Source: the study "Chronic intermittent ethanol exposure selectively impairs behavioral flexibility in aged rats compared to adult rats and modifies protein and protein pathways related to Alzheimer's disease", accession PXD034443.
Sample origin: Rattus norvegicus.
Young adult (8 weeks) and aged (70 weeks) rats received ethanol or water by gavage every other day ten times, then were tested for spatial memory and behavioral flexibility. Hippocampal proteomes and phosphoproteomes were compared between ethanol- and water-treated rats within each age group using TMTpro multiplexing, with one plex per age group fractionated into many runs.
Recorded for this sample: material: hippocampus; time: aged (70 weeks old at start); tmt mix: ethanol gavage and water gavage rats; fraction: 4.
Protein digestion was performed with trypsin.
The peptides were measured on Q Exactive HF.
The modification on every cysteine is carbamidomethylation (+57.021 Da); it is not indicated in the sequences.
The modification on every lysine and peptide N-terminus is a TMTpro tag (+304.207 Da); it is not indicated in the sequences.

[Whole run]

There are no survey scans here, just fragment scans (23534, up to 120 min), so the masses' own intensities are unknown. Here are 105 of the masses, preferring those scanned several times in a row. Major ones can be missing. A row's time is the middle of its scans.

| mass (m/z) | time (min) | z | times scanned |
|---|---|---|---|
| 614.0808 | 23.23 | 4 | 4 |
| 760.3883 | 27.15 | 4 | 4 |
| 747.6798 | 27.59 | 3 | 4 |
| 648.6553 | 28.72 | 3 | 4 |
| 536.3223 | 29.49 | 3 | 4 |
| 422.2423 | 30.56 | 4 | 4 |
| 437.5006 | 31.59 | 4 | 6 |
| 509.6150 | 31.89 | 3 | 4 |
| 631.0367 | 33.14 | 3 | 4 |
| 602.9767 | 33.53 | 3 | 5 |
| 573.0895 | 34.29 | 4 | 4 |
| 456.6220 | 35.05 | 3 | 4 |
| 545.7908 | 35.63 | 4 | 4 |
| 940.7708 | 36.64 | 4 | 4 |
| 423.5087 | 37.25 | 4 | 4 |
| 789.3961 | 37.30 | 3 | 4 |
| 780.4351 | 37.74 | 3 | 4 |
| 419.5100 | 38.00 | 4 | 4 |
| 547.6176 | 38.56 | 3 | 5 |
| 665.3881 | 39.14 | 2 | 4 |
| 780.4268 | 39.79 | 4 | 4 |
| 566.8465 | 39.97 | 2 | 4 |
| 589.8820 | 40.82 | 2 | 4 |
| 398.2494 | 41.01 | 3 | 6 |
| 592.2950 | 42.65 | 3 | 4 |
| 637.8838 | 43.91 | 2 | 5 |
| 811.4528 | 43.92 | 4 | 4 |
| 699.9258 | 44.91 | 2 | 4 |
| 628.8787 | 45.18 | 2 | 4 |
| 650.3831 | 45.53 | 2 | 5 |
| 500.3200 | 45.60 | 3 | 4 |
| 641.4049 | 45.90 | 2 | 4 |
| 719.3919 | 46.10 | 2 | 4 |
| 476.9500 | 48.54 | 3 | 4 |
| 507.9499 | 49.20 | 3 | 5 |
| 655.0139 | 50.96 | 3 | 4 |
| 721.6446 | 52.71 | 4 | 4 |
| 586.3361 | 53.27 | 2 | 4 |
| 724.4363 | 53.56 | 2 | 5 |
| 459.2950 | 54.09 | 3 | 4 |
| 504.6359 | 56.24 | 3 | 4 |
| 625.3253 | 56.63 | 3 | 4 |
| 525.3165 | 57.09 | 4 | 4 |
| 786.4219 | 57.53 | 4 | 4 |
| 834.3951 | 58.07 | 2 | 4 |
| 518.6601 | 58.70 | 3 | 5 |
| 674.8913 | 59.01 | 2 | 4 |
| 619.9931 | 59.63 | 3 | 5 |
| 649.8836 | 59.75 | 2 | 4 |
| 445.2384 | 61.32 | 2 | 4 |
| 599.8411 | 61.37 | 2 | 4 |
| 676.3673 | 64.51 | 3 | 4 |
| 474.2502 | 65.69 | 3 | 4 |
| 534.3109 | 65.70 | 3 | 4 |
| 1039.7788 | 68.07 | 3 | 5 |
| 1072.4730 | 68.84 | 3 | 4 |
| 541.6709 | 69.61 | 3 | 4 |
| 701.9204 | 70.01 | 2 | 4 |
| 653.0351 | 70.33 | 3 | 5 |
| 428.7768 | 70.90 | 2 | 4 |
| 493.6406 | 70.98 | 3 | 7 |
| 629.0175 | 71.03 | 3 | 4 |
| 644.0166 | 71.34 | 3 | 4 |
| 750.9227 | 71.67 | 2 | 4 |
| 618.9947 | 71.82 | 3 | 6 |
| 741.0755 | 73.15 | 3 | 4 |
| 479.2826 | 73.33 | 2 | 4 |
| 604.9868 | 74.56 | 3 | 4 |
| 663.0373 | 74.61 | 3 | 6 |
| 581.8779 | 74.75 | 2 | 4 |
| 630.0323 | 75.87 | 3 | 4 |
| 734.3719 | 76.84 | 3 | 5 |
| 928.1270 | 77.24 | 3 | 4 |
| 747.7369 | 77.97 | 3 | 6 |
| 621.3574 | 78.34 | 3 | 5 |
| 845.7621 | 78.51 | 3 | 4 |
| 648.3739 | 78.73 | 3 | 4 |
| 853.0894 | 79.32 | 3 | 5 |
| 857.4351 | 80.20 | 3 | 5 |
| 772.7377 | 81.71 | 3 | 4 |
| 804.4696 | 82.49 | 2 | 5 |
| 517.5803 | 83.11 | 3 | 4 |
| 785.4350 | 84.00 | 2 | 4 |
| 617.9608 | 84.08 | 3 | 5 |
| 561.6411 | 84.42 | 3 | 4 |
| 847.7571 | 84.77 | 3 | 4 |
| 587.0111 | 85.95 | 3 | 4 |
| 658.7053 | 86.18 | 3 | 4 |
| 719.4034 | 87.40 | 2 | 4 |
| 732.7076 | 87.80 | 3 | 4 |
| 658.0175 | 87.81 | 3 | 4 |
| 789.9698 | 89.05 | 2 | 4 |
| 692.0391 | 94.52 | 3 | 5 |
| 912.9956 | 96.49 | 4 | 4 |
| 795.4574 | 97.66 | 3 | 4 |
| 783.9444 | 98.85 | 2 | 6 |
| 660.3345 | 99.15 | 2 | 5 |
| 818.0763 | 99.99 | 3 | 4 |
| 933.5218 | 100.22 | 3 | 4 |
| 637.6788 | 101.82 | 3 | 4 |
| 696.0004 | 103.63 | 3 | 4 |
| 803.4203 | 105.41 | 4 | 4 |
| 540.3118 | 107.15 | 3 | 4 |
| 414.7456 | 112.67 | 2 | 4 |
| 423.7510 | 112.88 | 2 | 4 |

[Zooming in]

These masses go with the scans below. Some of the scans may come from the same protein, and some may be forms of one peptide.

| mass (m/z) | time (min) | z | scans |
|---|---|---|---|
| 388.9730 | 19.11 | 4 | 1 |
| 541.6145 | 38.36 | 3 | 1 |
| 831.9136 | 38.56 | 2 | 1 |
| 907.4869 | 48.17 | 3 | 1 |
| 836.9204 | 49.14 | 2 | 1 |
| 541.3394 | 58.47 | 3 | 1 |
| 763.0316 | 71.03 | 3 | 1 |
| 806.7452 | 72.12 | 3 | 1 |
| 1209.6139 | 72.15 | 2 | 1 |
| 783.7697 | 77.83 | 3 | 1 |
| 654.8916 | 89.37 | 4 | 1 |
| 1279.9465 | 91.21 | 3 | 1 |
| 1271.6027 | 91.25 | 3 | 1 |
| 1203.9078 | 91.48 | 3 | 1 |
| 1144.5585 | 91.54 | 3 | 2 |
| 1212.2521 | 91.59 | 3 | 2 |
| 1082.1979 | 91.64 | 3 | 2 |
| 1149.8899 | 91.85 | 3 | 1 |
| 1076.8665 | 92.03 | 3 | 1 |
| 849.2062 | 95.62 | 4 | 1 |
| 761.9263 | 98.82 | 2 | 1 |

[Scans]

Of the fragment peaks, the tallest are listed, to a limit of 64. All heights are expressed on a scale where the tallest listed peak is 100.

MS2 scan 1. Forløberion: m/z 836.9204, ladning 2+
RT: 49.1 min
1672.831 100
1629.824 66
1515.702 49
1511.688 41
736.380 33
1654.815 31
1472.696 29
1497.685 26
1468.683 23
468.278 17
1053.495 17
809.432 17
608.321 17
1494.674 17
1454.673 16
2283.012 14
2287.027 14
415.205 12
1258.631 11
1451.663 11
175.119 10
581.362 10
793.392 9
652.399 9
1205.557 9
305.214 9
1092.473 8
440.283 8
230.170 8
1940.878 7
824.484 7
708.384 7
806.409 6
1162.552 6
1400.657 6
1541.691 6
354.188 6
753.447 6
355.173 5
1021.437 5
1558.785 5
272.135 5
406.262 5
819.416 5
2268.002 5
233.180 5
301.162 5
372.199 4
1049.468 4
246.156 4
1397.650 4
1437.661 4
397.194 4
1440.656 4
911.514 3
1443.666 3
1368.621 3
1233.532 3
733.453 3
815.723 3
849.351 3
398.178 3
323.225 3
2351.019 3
Hits:
1. YLATASTM[Oxidation]DH[Oxidation]AR (prob. 40%)
2. something unlisted (prob. 60%)
Fragment annotation:
ion	m/z
y1	175.119
y2	246.156
y7	849.351
y9	1021.437
y10	1092.473
y11	1205.557
b1	468.278
b2	581.362
b3	652.399
b4	753.447
b5	824.484
b6	911.514
a1	440.283
parent	1672.831
whole tag	305.214

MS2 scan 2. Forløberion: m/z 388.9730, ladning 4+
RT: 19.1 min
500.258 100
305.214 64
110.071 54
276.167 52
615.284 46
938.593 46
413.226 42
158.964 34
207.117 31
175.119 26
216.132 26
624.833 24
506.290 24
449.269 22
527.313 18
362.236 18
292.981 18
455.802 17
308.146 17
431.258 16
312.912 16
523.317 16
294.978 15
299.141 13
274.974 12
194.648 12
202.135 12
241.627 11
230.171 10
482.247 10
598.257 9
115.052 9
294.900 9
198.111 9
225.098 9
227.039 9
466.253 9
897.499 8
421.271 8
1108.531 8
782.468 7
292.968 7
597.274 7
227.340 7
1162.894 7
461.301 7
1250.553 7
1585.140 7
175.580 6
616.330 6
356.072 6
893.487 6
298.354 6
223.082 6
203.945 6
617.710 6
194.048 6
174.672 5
Hits:
1. GSGKDSHTR (prob. 99%)
Fragment annotation:
ion	m/z
y1	175.119
y2	276.167
y3	413.226
y3++	207.117
y4	500.258
y5	615.284
y5++	308.146
b1	362.236
b2	449.269
b3	506.290
b4	938.593
b5++	527.313
y3-H2O++	198.111
y4-H2O	482.247
y4-H2O++	241.627
y5-H2O	597.274
y5-NH3	598.257
y5-H2O++	299.141
b2-H2O	431.258
a2	421.271
SH internal	225.098
H immonium	110.071
whole tag	305.214

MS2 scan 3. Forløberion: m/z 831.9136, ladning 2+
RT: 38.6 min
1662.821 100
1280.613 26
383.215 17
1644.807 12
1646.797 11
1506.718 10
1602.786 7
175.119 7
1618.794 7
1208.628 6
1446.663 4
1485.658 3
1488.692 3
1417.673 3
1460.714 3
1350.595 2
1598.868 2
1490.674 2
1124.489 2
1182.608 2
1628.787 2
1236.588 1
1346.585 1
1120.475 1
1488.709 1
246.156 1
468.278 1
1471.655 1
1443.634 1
Hits:
1. YLATASTMDHAR + a sodium ion in place of a proton (+21.982 Da) (site open) (prob. 40%)
2. something unlisted (prob. 60%)
Fragment annotation:
ion	m/z
y1	175.119
y2	246.156
y3	383.215
b1	468.278
b9	1280.613
b10	1417.673
b11	1488.709
a11	1460.714
parent	1662.821

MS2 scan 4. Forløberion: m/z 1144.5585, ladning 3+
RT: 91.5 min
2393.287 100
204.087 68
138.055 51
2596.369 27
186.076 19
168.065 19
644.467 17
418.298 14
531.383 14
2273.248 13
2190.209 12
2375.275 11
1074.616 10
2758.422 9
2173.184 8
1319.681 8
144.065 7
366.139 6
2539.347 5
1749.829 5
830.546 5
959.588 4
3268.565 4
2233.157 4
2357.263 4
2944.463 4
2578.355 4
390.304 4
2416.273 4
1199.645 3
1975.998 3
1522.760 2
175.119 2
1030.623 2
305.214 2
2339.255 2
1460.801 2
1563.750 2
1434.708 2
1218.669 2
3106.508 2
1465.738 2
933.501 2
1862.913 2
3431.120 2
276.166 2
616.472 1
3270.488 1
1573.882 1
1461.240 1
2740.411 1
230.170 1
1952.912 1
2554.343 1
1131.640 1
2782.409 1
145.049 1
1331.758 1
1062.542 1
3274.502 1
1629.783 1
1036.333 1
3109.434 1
Hits:
1. ILIWEDGSLEINN[Glycan:HexNAc3Hex3Fuc1]ITR (prob. 90%)
Fragment annotation:
ion	m/z
y1	175.119
y2	276.166
b1	418.298
b2	531.383
b3	644.467
b4	830.546
b5	959.588
b6	1074.616
b7	1131.640
b8	1218.669
b9	1331.758
b10	1460.801
b11	1573.882
a1	390.304
a3	616.472
oxonium HexNAc fragment	138.055
oxonium HexNAc fragment	144.065
oxonium HexNAc-2H2O	168.065
oxonium HexNAc-H2O	186.076
oxonium HexNAc	204.087
oxonium HexHexNAc	366.139
Y0	2190.209
Y1	2393.287
Y1+Fuc	2539.347
Y2	2596.369
Y3	2758.422
whole tag	305.214

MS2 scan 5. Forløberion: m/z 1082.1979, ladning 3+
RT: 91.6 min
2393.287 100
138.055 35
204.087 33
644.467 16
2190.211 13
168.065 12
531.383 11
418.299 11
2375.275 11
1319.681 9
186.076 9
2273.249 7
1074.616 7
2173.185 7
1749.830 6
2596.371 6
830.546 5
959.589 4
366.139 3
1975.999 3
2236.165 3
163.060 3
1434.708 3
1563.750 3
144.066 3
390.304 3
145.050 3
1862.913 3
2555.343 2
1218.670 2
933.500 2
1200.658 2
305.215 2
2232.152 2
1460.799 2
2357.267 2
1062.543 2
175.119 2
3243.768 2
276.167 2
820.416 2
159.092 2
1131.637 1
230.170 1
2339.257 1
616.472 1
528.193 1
Hits:
1. ILIWEDGSLEINN[Glycan:HexNAc2Hex4]ITR (prob. 90%)
Fragment annotation:
ion	m/z
y1	175.119
y2	276.167
b1	418.299
b2	531.383
b3	644.467
b4	830.546
b5	959.589
b6	1074.616
b7	1131.637
b8	1218.670
b10	1460.799
b8-H2O	1200.658
a1	390.304
a3	616.472
oxonium HexNAc fragment	138.055
oxonium HexNAc fragment	144.066
oxonium HexNAc-2H2O	168.065
oxonium HexNAc-H2O	186.076
oxonium HexNAc	204.087
oxonium HexHexNAc	366.139
oxonium Hex2HexNAc	528.193
Y0	2190.211
Y1	2393.287
Y2	2596.371
W immonium	159.092
whole tag	305.215

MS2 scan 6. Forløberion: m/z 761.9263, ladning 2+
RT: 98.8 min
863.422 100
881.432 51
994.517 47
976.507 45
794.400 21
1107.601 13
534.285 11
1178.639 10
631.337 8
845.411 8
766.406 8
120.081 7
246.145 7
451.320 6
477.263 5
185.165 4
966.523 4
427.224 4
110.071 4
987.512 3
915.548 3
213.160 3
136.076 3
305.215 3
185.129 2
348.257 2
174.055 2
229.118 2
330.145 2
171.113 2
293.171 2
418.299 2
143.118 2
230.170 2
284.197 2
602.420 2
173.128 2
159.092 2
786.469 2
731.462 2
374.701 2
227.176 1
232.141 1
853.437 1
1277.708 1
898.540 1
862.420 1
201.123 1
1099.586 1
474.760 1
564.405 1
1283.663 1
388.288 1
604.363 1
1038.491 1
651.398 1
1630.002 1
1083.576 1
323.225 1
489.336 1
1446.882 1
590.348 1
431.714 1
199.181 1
Hits:
1. GDGPYSLIAVIN (prob. 99%)
Fragment annotation:
ion	m/z
y2	246.145
b2	477.263
b3	534.285
b4	631.337
b5	794.400
b6	881.432
b7	994.517
b8	1107.601
b9	1178.639
b10	1277.708
y2-NH3	229.118
b6-H2O	863.422
b7-H2O	976.507
a5	766.406
a6	853.437
a7	966.523
AV-CO internal	143.118
AV internal	171.113
SL-CO internal	173.128
IA internal	185.129
VI-CO internal	185.165
LI-CO internal	199.181
SL internal	201.123
VI internal	213.160
LI internal	227.176
IAV internal	284.197
Y immonium	136.076
whole tag	305.215

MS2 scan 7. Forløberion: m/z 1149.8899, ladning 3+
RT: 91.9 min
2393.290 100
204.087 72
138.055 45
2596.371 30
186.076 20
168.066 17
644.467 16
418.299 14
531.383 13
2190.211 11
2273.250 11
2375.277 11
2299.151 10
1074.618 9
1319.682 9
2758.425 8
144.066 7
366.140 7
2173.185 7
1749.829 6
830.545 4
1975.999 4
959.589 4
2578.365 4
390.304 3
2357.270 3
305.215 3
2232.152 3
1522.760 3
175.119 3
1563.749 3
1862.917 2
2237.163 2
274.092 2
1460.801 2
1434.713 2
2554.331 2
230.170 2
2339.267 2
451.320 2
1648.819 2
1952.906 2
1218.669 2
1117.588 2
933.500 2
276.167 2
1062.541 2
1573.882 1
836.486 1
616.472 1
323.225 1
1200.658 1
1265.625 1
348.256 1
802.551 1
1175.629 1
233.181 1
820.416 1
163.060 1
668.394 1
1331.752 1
Hits:
1. ILIWEDGSLEINN[Glycan:HexNAc3Hex4]ITR (prob. 90%)
Fragment annotation:
ion	m/z
y1	175.119
y2	276.167
b1	418.299
b2	531.383
b3	644.467
b4	830.545
b5	959.589
b6	1074.618
b8	1218.669
b9	1331.752
b10	1460.801
b11	1573.882
b8-H2O	1200.658
a1	390.304
a3	616.472
a4	802.551
oxonium HexNAc fragment	138.055
oxonium HexNAc fragment	144.066
oxonium HexNAc-2H2O	168.066
oxonium HexNAc-H2O	186.076
oxonium HexNAc	204.087
oxonium HexHexNAc	366.140
Y0	2190.211
Y1	2393.290
Y2	2596.371
Y3	2758.425
whole tag	305.215

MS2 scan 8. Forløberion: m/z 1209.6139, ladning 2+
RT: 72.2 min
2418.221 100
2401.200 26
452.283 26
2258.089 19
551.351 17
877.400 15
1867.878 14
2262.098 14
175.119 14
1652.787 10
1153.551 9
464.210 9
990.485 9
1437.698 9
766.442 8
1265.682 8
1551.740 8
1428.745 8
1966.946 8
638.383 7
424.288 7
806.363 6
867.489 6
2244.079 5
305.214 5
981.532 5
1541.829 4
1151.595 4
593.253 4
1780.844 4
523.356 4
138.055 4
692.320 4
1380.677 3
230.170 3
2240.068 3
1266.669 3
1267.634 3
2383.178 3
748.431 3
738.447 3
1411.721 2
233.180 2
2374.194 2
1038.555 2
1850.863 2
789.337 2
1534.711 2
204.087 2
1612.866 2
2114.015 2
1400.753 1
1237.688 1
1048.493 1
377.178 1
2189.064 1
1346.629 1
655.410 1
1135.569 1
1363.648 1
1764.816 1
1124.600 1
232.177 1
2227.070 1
Hits:
1. FVSQTNGNLYIANVESSDR (prob. 99%)
Fragment annotation:
ion	m/z
y1	175.119
y3	377.178
y4	464.210
y5	593.253
y6	692.320
y7	806.363
y8	877.400
y9	990.485
y10	1153.551
y12	1380.677
y13	1437.698
y14	1551.740
y15	1652.787
y16	1780.844
y17	1867.878
y18	1966.946
b1	452.283
b2	551.351
b3	638.383
b4	766.442
b5	867.489
b6	981.532
b7	1038.555
b9	1265.682
b10	1428.745
b11	1541.829
b12	1612.866
y7-NH3	789.337
y12-NH3	1363.648
y14-NH3	1534.711
y17-NH3	1850.863
b4-H2O	748.431
b8-NH3	1135.569
b10-NH3	1411.721
b18-NH3	2227.070
a1	424.288
a2	523.356
a4	738.447
a9	1237.688
a10	1400.753
parent	2418.221
whole tag	305.214

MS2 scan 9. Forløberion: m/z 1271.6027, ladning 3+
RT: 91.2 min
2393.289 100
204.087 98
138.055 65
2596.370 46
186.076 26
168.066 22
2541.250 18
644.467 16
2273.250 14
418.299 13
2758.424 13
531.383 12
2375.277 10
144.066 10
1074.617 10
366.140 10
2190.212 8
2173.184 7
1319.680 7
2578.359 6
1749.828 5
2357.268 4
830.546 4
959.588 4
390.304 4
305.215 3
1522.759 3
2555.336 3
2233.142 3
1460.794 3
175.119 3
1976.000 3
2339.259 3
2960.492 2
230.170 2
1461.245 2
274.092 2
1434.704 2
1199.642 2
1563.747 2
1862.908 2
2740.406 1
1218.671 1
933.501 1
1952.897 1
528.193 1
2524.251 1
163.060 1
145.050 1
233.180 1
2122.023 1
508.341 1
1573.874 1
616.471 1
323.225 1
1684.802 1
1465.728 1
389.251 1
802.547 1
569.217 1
Hits:
1. ILIWEDGSLEINN[Glycan:HexNAc4Hex5]ITR (prob. 90%)
Fragment annotation:
ion	m/z
y1	175.119
y3	389.251
b1	418.299
b2	531.383
b3	644.467
b4	830.546
b5	959.588
b6	1074.617
b8	1218.671
b10	1460.794
b11	1573.874
a1	390.304
a3	616.471
a4	802.547
oxonium HexNAc fragment	138.055
oxonium HexNAc fragment	144.066
oxonium HexNAc-2H2O	168.066
oxonium HexNAc-H2O	186.076
oxonium HexNAc	204.087
oxonium HexHexNAc	366.140
oxonium Hex2HexNAc	528.193
Y0	2190.212
Y1	2393.289
Y2	2596.370
Y3	2758.424
whole tag	305.215

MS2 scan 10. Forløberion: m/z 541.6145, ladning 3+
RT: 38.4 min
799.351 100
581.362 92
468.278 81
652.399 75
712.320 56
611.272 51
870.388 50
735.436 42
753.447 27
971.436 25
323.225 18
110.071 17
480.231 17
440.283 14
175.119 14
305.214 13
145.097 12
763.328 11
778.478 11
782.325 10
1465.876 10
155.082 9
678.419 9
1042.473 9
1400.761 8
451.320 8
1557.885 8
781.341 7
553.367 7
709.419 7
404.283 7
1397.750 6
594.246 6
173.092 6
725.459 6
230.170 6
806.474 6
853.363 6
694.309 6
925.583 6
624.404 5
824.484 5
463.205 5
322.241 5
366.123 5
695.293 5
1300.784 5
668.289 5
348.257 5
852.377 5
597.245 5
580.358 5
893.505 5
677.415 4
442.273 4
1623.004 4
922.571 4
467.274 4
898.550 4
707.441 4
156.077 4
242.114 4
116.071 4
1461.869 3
Hits:
1. YLATASTMD[Dehydrated]HAR (prob. 85%)
2. something unlisted (prob. 15%)
Fragment annotation:
ion	m/z
y1	175.119
y4	480.231
y5	611.272
y6	712.320
y7	799.351
y8	870.388
y9	971.436
y10	1042.473
b1	468.278
b2	581.362
b3	652.399
b4	753.447
b5	824.484
y4-NH3	463.205
y5-NH3	594.246
y6-H2O	694.309
y6-NH3	695.293
y7-H2O	781.341
y7-NH3	782.325
y8-H2O	852.377
y8-NH3	853.363
b4-H2O	735.436
b5-H2O	806.474
b6-H2O	893.505
a1	440.283
a2	553.367
a3	624.404
AT-CO internal	145.097
AT-H2O internal	155.082
AT internal	173.092
MD[Dehydrated]H internal	366.123
H immonium	110.071
whole tag	305.214

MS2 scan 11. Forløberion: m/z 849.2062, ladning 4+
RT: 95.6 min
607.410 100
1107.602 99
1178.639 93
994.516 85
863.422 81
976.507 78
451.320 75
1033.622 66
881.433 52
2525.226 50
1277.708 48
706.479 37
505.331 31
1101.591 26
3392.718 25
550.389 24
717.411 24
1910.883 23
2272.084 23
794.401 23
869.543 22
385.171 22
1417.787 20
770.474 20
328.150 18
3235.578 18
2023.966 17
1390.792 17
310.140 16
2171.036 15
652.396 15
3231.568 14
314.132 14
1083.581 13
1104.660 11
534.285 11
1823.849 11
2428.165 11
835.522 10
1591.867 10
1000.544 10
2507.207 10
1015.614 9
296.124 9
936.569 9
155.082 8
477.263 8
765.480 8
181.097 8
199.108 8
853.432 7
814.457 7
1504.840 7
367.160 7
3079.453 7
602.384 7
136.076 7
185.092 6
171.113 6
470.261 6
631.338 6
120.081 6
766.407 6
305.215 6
Relative to scan 6, this peptide measures about 1870.96 Da heavier. The peaks in common include that scan's b3, b4, b5, b6, b7, b8, b9 and b10.
Hits:
1. GDGPYSLIAVINSAQDAPSEAPTEVGVK (prob. 99%)
Fragment annotation:
ion	m/z
y1	451.320
y2	550.389
y3	607.410
y4	706.479
y5	835.522
y6	936.569
y7	1033.622
y8	1104.660
y11	1417.787
b2	477.263
b3	534.285
b4	631.338
b5	794.401
b6	881.433
b7	994.516
b8	1107.602
b9	1178.639
b10	1277.708
b11	1390.792
b12	1504.840
b13	1591.867
y7-H2O	1015.614
b6-H2O	863.422
b7-H2O	976.507
a5	766.407
GP internal	155.082
AV internal	171.113
PT-H2O internal	181.097
PS internal	185.092
PT internal	199.108
PTE-H2O internal	310.140
PTE internal	328.150
APSE internal	385.171
Y immonium	136.076
whole tag	305.215

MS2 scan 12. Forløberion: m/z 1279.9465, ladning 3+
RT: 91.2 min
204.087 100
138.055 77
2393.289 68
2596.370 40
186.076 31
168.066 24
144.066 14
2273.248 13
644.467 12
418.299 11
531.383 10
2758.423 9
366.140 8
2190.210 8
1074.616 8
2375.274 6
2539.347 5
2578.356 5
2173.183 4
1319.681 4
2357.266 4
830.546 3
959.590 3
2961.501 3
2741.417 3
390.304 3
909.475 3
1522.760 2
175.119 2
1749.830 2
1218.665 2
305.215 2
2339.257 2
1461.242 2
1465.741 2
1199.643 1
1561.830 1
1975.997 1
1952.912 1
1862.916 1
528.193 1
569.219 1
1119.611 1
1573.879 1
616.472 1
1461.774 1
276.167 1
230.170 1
Hits:
1. ILIWEDGSLEINN[Glycan:HexNAc5Hex3Fuc1]ITR (prob. 90%)
Fragment annotation:
ion	m/z
y1	175.119
y2	276.167
b1	418.299
b2	531.383
b3	644.467
b4	830.546
b5	959.590
b6	1074.616
b8	1218.665
b11	1573.879
a1	390.304
a3	616.472
oxonium HexNAc fragment	138.055
oxonium HexNAc fragment	144.066
oxonium HexNAc-2H2O	168.066
oxonium HexNAc-H2O	186.076
oxonium HexNAc	204.087
oxonium HexHexNAc	366.140
oxonium Hex2HexNAc	528.193
Y0	2190.210
Y1	2393.289
Y1+Fuc	2539.347
Y2	2596.370
Y3	2758.423
whole tag	305.215

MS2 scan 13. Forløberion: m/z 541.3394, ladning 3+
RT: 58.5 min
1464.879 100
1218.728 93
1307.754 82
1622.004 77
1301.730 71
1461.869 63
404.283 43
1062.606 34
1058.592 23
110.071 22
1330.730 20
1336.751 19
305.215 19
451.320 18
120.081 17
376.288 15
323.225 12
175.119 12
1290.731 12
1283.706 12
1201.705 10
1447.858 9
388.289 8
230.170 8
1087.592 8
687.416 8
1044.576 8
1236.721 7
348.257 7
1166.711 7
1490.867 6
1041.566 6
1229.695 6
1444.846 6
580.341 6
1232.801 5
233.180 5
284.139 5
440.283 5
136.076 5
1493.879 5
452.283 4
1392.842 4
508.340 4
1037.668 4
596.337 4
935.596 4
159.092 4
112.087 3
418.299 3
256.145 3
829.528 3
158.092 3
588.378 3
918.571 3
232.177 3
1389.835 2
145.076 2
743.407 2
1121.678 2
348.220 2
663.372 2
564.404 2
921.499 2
Hits:
1. VPWLKQSR (prob. 99%)
Fragment annotation:
ion	m/z
y1	175.119
y5	935.596
y6	1121.678
y7	1218.728
b1	404.283
b3	687.416
b5	1232.801
y1-NH3	158.092
y5-NH3	918.571
y7-NH3	1201.705
a1	376.288
parent	1622.004
PWLK internal	829.528
R-NH3 immonium	112.087
W immonium	159.092
whole tag	305.215

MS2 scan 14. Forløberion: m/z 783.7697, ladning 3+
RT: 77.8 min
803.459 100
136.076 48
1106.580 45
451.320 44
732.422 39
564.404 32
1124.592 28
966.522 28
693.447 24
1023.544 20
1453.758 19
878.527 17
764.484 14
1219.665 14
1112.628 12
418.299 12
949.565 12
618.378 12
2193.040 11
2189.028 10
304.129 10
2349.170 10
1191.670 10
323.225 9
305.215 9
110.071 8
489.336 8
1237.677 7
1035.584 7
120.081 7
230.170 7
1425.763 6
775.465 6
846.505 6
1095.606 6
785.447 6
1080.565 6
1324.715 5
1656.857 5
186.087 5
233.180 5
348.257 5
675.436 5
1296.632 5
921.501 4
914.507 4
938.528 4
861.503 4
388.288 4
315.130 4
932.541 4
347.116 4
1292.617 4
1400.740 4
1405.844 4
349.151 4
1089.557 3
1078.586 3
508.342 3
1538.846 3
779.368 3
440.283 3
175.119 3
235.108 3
Hits:
1. IAENAYGTIYANAELK (prob. 99%)
Fragment annotation:
ion	m/z
y1	451.320
y2	564.404
y3	693.447
y4	764.484
y5	878.527
y6	949.565
y7	1112.628
b1	418.299
b2	489.336
b3	618.378
b4	732.422
b5	803.459
b6	966.522
b7	1023.544
b8	1124.592
b9	1237.677
b10	1400.740
b13	1656.857
y3-H2O	675.436
y5-NH3	861.503
y6-NH3	932.541
y7-NH3	1095.606
b5-H2O	785.447
b8-H2O	1106.580
b9-H2O	1219.665
b11-H2O	1453.758
a5	775.465
a6	938.528
NA internal	186.087
AY internal	235.108
AEN internal	315.130
NAY internal	349.151
Y immonium	136.076
whole tag	305.215

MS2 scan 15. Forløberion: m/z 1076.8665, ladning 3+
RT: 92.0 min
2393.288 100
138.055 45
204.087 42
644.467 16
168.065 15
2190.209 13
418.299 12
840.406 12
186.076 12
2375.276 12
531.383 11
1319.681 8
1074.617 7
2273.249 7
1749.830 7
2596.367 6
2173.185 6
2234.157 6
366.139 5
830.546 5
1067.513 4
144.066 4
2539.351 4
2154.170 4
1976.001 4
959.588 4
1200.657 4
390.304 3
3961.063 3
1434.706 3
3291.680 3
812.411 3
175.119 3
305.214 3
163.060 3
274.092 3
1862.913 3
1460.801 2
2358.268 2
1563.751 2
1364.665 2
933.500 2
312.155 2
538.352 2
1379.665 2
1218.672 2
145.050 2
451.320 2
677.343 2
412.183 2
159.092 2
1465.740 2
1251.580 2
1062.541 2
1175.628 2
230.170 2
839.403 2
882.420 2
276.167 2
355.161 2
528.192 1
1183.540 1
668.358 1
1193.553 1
Hits:
1. ILIWEDGSLEINN[Glycan:HexNAc2Hex3Fuc1]ITR (prob. 90%)
Fragment annotation:
ion	m/z
y1	175.119
y2	276.167
b1	418.299
b2	531.383
b3	644.467
b4	830.546
b5	959.588
b6	1074.617
b8	1218.672
b10	1460.801
b8-H2O	1200.657
a1	390.304
oxonium HexNAc fragment	138.055
oxonium HexNAc fragment	144.066
oxonium HexNAc-2H2O	168.065
oxonium HexNAc-H2O	186.076
oxonium HexNAc	204.087
oxonium HexHexNAc	366.139
oxonium Hex2HexNAc	528.192
Y0	2190.209
Y1	2393.288
Y1+Fuc	2539.351
Y2	2596.367
W immonium	159.092
whole tag	305.214

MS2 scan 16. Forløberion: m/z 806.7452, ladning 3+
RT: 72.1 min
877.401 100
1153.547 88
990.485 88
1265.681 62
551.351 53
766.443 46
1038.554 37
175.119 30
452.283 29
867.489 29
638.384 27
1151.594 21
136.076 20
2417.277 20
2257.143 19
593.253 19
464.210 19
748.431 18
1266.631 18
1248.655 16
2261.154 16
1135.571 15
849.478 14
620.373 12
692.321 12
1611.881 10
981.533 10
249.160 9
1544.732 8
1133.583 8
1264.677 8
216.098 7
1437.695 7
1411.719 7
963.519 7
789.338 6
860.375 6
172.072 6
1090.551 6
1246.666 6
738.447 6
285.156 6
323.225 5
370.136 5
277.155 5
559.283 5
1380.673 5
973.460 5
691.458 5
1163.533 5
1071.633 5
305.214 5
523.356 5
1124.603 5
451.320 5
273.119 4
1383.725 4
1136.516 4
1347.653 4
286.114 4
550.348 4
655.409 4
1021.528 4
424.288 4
Same neutral mass as scan 8, in a different charge state and at about the same time. Shared peaks include that scan's y4, y5, y6, y8, y9, y10, y12 and y13.
Hits:
1. FVSQTNGNLYIANVESSDR (prob. 99%)
Fragment annotation:
ion	m/z
y1	175.119
y4	464.210
y5	593.253
y6	692.321
y8	877.401
y9	990.485
y10	1153.547
y11	1266.631
y12	1380.673
y13	1437.695
b1	452.283
b2	551.351
b3	638.384
b4	766.443
b5	867.489
b6	981.533
b7	1038.554
b9	1265.681
y2-NH3	273.119
y7-NH3	789.338
y8-NH3	860.375
y9-NH3	973.460
y10-NH3	1136.516
b3-H2O	620.373
b4-H2O	748.431
b5-H2O	849.478
b6-H2O	963.519
b7-NH3	1021.528
b8-NH3	1135.571
b9-NH3	1248.655
b10-NH3	1411.719
a1	424.288
a2	523.356
a4	738.447
NG internal	172.072
SQ internal	216.098
LY-CO internal	249.160
LY internal	277.155
GNL internal	285.156
NGN internal	286.114
Y immonium	136.076
whole tag	305.214

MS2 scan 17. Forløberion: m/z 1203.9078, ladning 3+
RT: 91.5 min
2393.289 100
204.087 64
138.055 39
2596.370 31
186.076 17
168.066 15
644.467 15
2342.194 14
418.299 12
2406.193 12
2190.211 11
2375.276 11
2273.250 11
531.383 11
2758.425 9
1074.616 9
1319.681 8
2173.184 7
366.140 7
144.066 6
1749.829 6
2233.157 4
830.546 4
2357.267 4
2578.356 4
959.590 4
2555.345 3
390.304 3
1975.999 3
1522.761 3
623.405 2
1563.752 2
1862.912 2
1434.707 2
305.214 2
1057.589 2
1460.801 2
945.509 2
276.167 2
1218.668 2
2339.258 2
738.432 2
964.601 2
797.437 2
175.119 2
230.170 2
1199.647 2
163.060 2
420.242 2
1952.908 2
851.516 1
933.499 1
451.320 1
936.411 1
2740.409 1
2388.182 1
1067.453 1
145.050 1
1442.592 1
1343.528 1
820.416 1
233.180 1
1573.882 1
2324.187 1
Hits:
1. ILIWEDGSLEINN[Glycan:HexNAc3Hex5]ITR (prob. 90%)
Fragment annotation:
ion	m/z
y1	175.119
y2	276.167
b1	418.299
b2	531.383
b3	644.467
b4	830.546
b5	959.590
b6	1074.616
b8	1218.668
b10	1460.801
b11	1573.882
a1	390.304
oxonium HexNAc fragment	138.055
oxonium HexNAc fragment	144.066
oxonium HexNAc-2H2O	168.066
oxonium HexNAc-H2O	186.076
oxonium HexNAc	204.087
oxonium HexHexNAc	366.140
Y0	2190.211
Y1	2393.289
Y2	2596.370
Y3	2758.425
whole tag	305.214

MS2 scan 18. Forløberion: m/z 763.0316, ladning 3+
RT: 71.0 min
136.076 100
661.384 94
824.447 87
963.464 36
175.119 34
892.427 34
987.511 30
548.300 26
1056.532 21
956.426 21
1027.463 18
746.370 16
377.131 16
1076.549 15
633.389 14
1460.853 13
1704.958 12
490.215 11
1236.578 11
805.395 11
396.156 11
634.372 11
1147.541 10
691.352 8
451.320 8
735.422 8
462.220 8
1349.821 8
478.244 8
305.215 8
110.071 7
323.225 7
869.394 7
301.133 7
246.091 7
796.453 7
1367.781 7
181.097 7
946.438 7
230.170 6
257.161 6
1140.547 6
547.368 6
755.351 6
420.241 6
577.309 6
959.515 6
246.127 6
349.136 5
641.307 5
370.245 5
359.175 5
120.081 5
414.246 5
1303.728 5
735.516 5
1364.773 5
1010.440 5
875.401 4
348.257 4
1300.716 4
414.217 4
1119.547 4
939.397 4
Hits:
1. DAGIYYCLASNNYGM[Oxidation]VR (prob. 99%)
Fragment annotation:
ion	m/z
y1	175.119
y4	478.244
y5	641.307
y6	755.351
y7	869.394
y8	956.426
y9	1027.463
y10	1140.547
b1	420.241
b3	548.300
b4	661.384
b5	824.447
b6	987.511
b7	1147.541
y2-NH3	257.161
y4-CH4SO	414.246
y5-CH4SO	577.309
y6-CH4SO	691.352
y7-CH4SO	805.395
y8-CH4SO	892.427
y8-NH3	939.397
y9-CH4SO	963.464
y9-NH3	1010.440
y10-CH4SO	1076.549
y11-CH4SO	1236.578
a4	633.389
a5	796.453
a6	959.515
a7	1119.547
Y immonium	136.076
whole tag	305.215

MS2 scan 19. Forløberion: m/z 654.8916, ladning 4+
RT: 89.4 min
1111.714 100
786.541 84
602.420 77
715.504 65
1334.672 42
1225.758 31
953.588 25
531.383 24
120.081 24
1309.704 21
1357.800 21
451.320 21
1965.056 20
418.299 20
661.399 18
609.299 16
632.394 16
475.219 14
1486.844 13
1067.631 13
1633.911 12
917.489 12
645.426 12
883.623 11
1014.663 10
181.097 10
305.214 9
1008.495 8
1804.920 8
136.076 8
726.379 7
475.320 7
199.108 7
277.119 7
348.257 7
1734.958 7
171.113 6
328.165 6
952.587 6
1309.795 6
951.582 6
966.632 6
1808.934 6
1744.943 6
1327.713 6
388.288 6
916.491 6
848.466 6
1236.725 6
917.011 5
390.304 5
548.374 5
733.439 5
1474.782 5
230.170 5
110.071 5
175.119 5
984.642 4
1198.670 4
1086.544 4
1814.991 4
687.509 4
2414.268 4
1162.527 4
Hits:
1. ILALAPTFEMNPMKK (prob. 99%)
Fragment annotation:
ion	m/z
y1	451.320
y2	883.623
y3	1014.663
y4	1111.714
y5	1225.758
b1	418.299
b2	531.383
b3	602.420
b4	715.504
b5	786.541
b7	984.642
b7-H2O	966.632
a1	390.304
a4	687.509
PT-CO internal	171.113
PT-H2O internal	181.097
PT internal	199.108
FE internal	277.119
PTFE internal	475.219
PMK internal	661.399
F immonium	120.081
whole tag	305.214

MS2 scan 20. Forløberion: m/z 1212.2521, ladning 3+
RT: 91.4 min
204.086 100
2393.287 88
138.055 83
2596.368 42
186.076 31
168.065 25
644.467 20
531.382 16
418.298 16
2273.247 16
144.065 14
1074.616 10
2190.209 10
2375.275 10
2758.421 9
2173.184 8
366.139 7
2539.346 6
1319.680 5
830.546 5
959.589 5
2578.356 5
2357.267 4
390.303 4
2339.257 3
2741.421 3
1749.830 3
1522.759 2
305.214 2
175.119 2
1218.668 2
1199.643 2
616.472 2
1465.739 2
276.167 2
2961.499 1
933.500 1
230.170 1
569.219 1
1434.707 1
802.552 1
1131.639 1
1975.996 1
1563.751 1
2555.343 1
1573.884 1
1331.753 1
Hits:
1. ILIWEDGSLEINN[Glycan:HexNAc4Hex3Fuc1]ITR (prob. 90%)
Fragment annotation:
ion	m/z
y1	175.119
y2	276.167
b1	418.298
b2	531.382
b3	644.467
b4	830.546
b5	959.589
b6	1074.616
b7	1131.639
b8	1218.668
b9	1331.753
b11	1573.884
a1	390.303
a3	616.472
a4	802.552
oxonium HexNAc fragment	138.055
oxonium HexNAc fragment	144.065
oxonium HexNAc-2H2O	168.065
oxonium HexNAc-H2O	186.076
oxonium HexNAc	204.086
oxonium HexHexNAc	366.139
Y0	2190.209
Y1	2393.287
Y1+Fuc	2539.346
Y2	2596.368
Y3	2758.421
whole tag	305.214

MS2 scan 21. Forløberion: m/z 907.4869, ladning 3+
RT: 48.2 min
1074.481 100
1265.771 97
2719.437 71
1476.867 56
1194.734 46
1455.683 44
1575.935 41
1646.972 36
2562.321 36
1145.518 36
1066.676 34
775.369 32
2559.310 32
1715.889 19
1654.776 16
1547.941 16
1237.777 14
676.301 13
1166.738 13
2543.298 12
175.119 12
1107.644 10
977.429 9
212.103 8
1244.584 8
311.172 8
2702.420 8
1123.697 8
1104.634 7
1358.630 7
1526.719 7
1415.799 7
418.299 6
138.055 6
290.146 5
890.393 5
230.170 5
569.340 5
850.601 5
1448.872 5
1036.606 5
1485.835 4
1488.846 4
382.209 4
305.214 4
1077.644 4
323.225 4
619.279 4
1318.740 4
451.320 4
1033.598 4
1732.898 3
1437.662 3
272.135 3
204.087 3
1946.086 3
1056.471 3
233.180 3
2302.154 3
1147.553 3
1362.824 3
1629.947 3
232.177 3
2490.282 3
Hits:
1. IKTDGAAPNVAPSDVGGGGGTN[Deamidated]R (prob. 95%)
Fragment annotation:
ion	m/z
y1	175.119
y2	290.146
y7	619.279
y8	676.301
y9	775.369
y10	890.393
y11	977.429
y12	1074.481
y13	1145.518
y14	1244.584
y15	1358.630
y16	1455.683
y17	1526.719
y19	1654.776
b1	418.299
b2	850.601
b4	1066.676
b5	1123.697
b6	1194.734
b7	1265.771
b8	1362.824
b9	1476.867
b10	1575.935
b11	1646.972
b14	1946.086
y2-H2O	272.135
y12-H2O	1056.471
y16-H2O	1437.662
b11-NH3	1629.947
a6	1166.738
a7	1237.777
a9	1448.872
a10	1547.941
PN internal	212.103
PNV internal	311.172
APNV internal	382.209
whole tag	305.214

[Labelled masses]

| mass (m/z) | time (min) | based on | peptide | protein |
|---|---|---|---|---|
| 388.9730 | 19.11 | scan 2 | GSGKDSHTR | a variant or close relative of Mbp |
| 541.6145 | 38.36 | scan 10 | YLATASTMD[Dehydrated]HAR | Mbp |
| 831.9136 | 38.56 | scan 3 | YLATASTMDHAR, carrying a sodium ion in place of a proton (+21.982 Da) at an undetermined site (only a guess) | Mbp, if the peptide is right |
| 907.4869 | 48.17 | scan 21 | IKTDGAAPNVAPSDVGGGGGTN[Deamidated]R | Cntn1 |
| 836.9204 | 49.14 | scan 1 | YLATASTM[Oxidation]DH[Oxidation]AR (only a guess) | Mbp, if the peptide is right |
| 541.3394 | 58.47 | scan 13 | VPWLKQSR | Mbp |
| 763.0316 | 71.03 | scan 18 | DAGIYYCLASNNYGM[Oxidation]VR | Cntn1 |
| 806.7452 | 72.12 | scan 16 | FVSQTNGNLYIANVESSDR | Cntn1 |
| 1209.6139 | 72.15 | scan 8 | FVSQTNGNLYIANVESSDR | Cntn1 |
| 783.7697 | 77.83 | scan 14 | IAENAYGTIYANAELK | Cntn1 |
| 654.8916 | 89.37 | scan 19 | ILALAPTFEMNPMKK | Cntn1 |
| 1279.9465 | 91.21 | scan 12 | ILIWEDGSLEINN[Glycan:HexNAc5Hex3Fuc1]ITR | Cntn1 |
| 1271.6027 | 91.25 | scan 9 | ILIWEDGSLEINN[Glycan:HexNAc4Hex5]ITR | Cntn1 |
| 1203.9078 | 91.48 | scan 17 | ILIWEDGSLEINN[Glycan:HexNAc3Hex5]ITR | Cntn1 |
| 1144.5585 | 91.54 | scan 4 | ILIWEDGSLEINN[Glycan:HexNAc3Hex3Fuc1]ITR | Cntn1 |
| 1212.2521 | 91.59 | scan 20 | ILIWEDGSLEINN[Glycan:HexNAc4Hex3Fuc1]ITR | Cntn1 |
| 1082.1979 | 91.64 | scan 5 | ILIWEDGSLEINN[Glycan:HexNAc2Hex4]ITR | Cntn1 |
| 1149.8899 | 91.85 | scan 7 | ILIWEDGSLEINN[Glycan:HexNAc3Hex4]ITR | Cntn1 |
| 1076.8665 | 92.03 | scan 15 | ILIWEDGSLEINN[Glycan:HexNAc2Hex3Fuc1]ITR | Cntn1 |
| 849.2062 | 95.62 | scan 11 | GDGPYSLIAVINSAQDAPSEAPTEVGVK | Cntn1 |
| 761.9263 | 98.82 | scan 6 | GDGPYSLIAVIN | Cntn1 |

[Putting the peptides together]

- Scans 2, 10 and 13: 3 peptides of Myelin basic protein (Mbp, P02688) or of its close relatives. Scans 1 and 3 may belong here too.
- Scans 4, 5, 6, 7, 8, 9, 11, 12, 14, 15, 16, 17, 18, 19, 20 and 21: 8 peptides of Contactin-1 (Cntn1, Q63198). These scans cover residues 108-124, 188-206, 392-422, 461-476, 701-723 and 793-820 of its 1021 residues.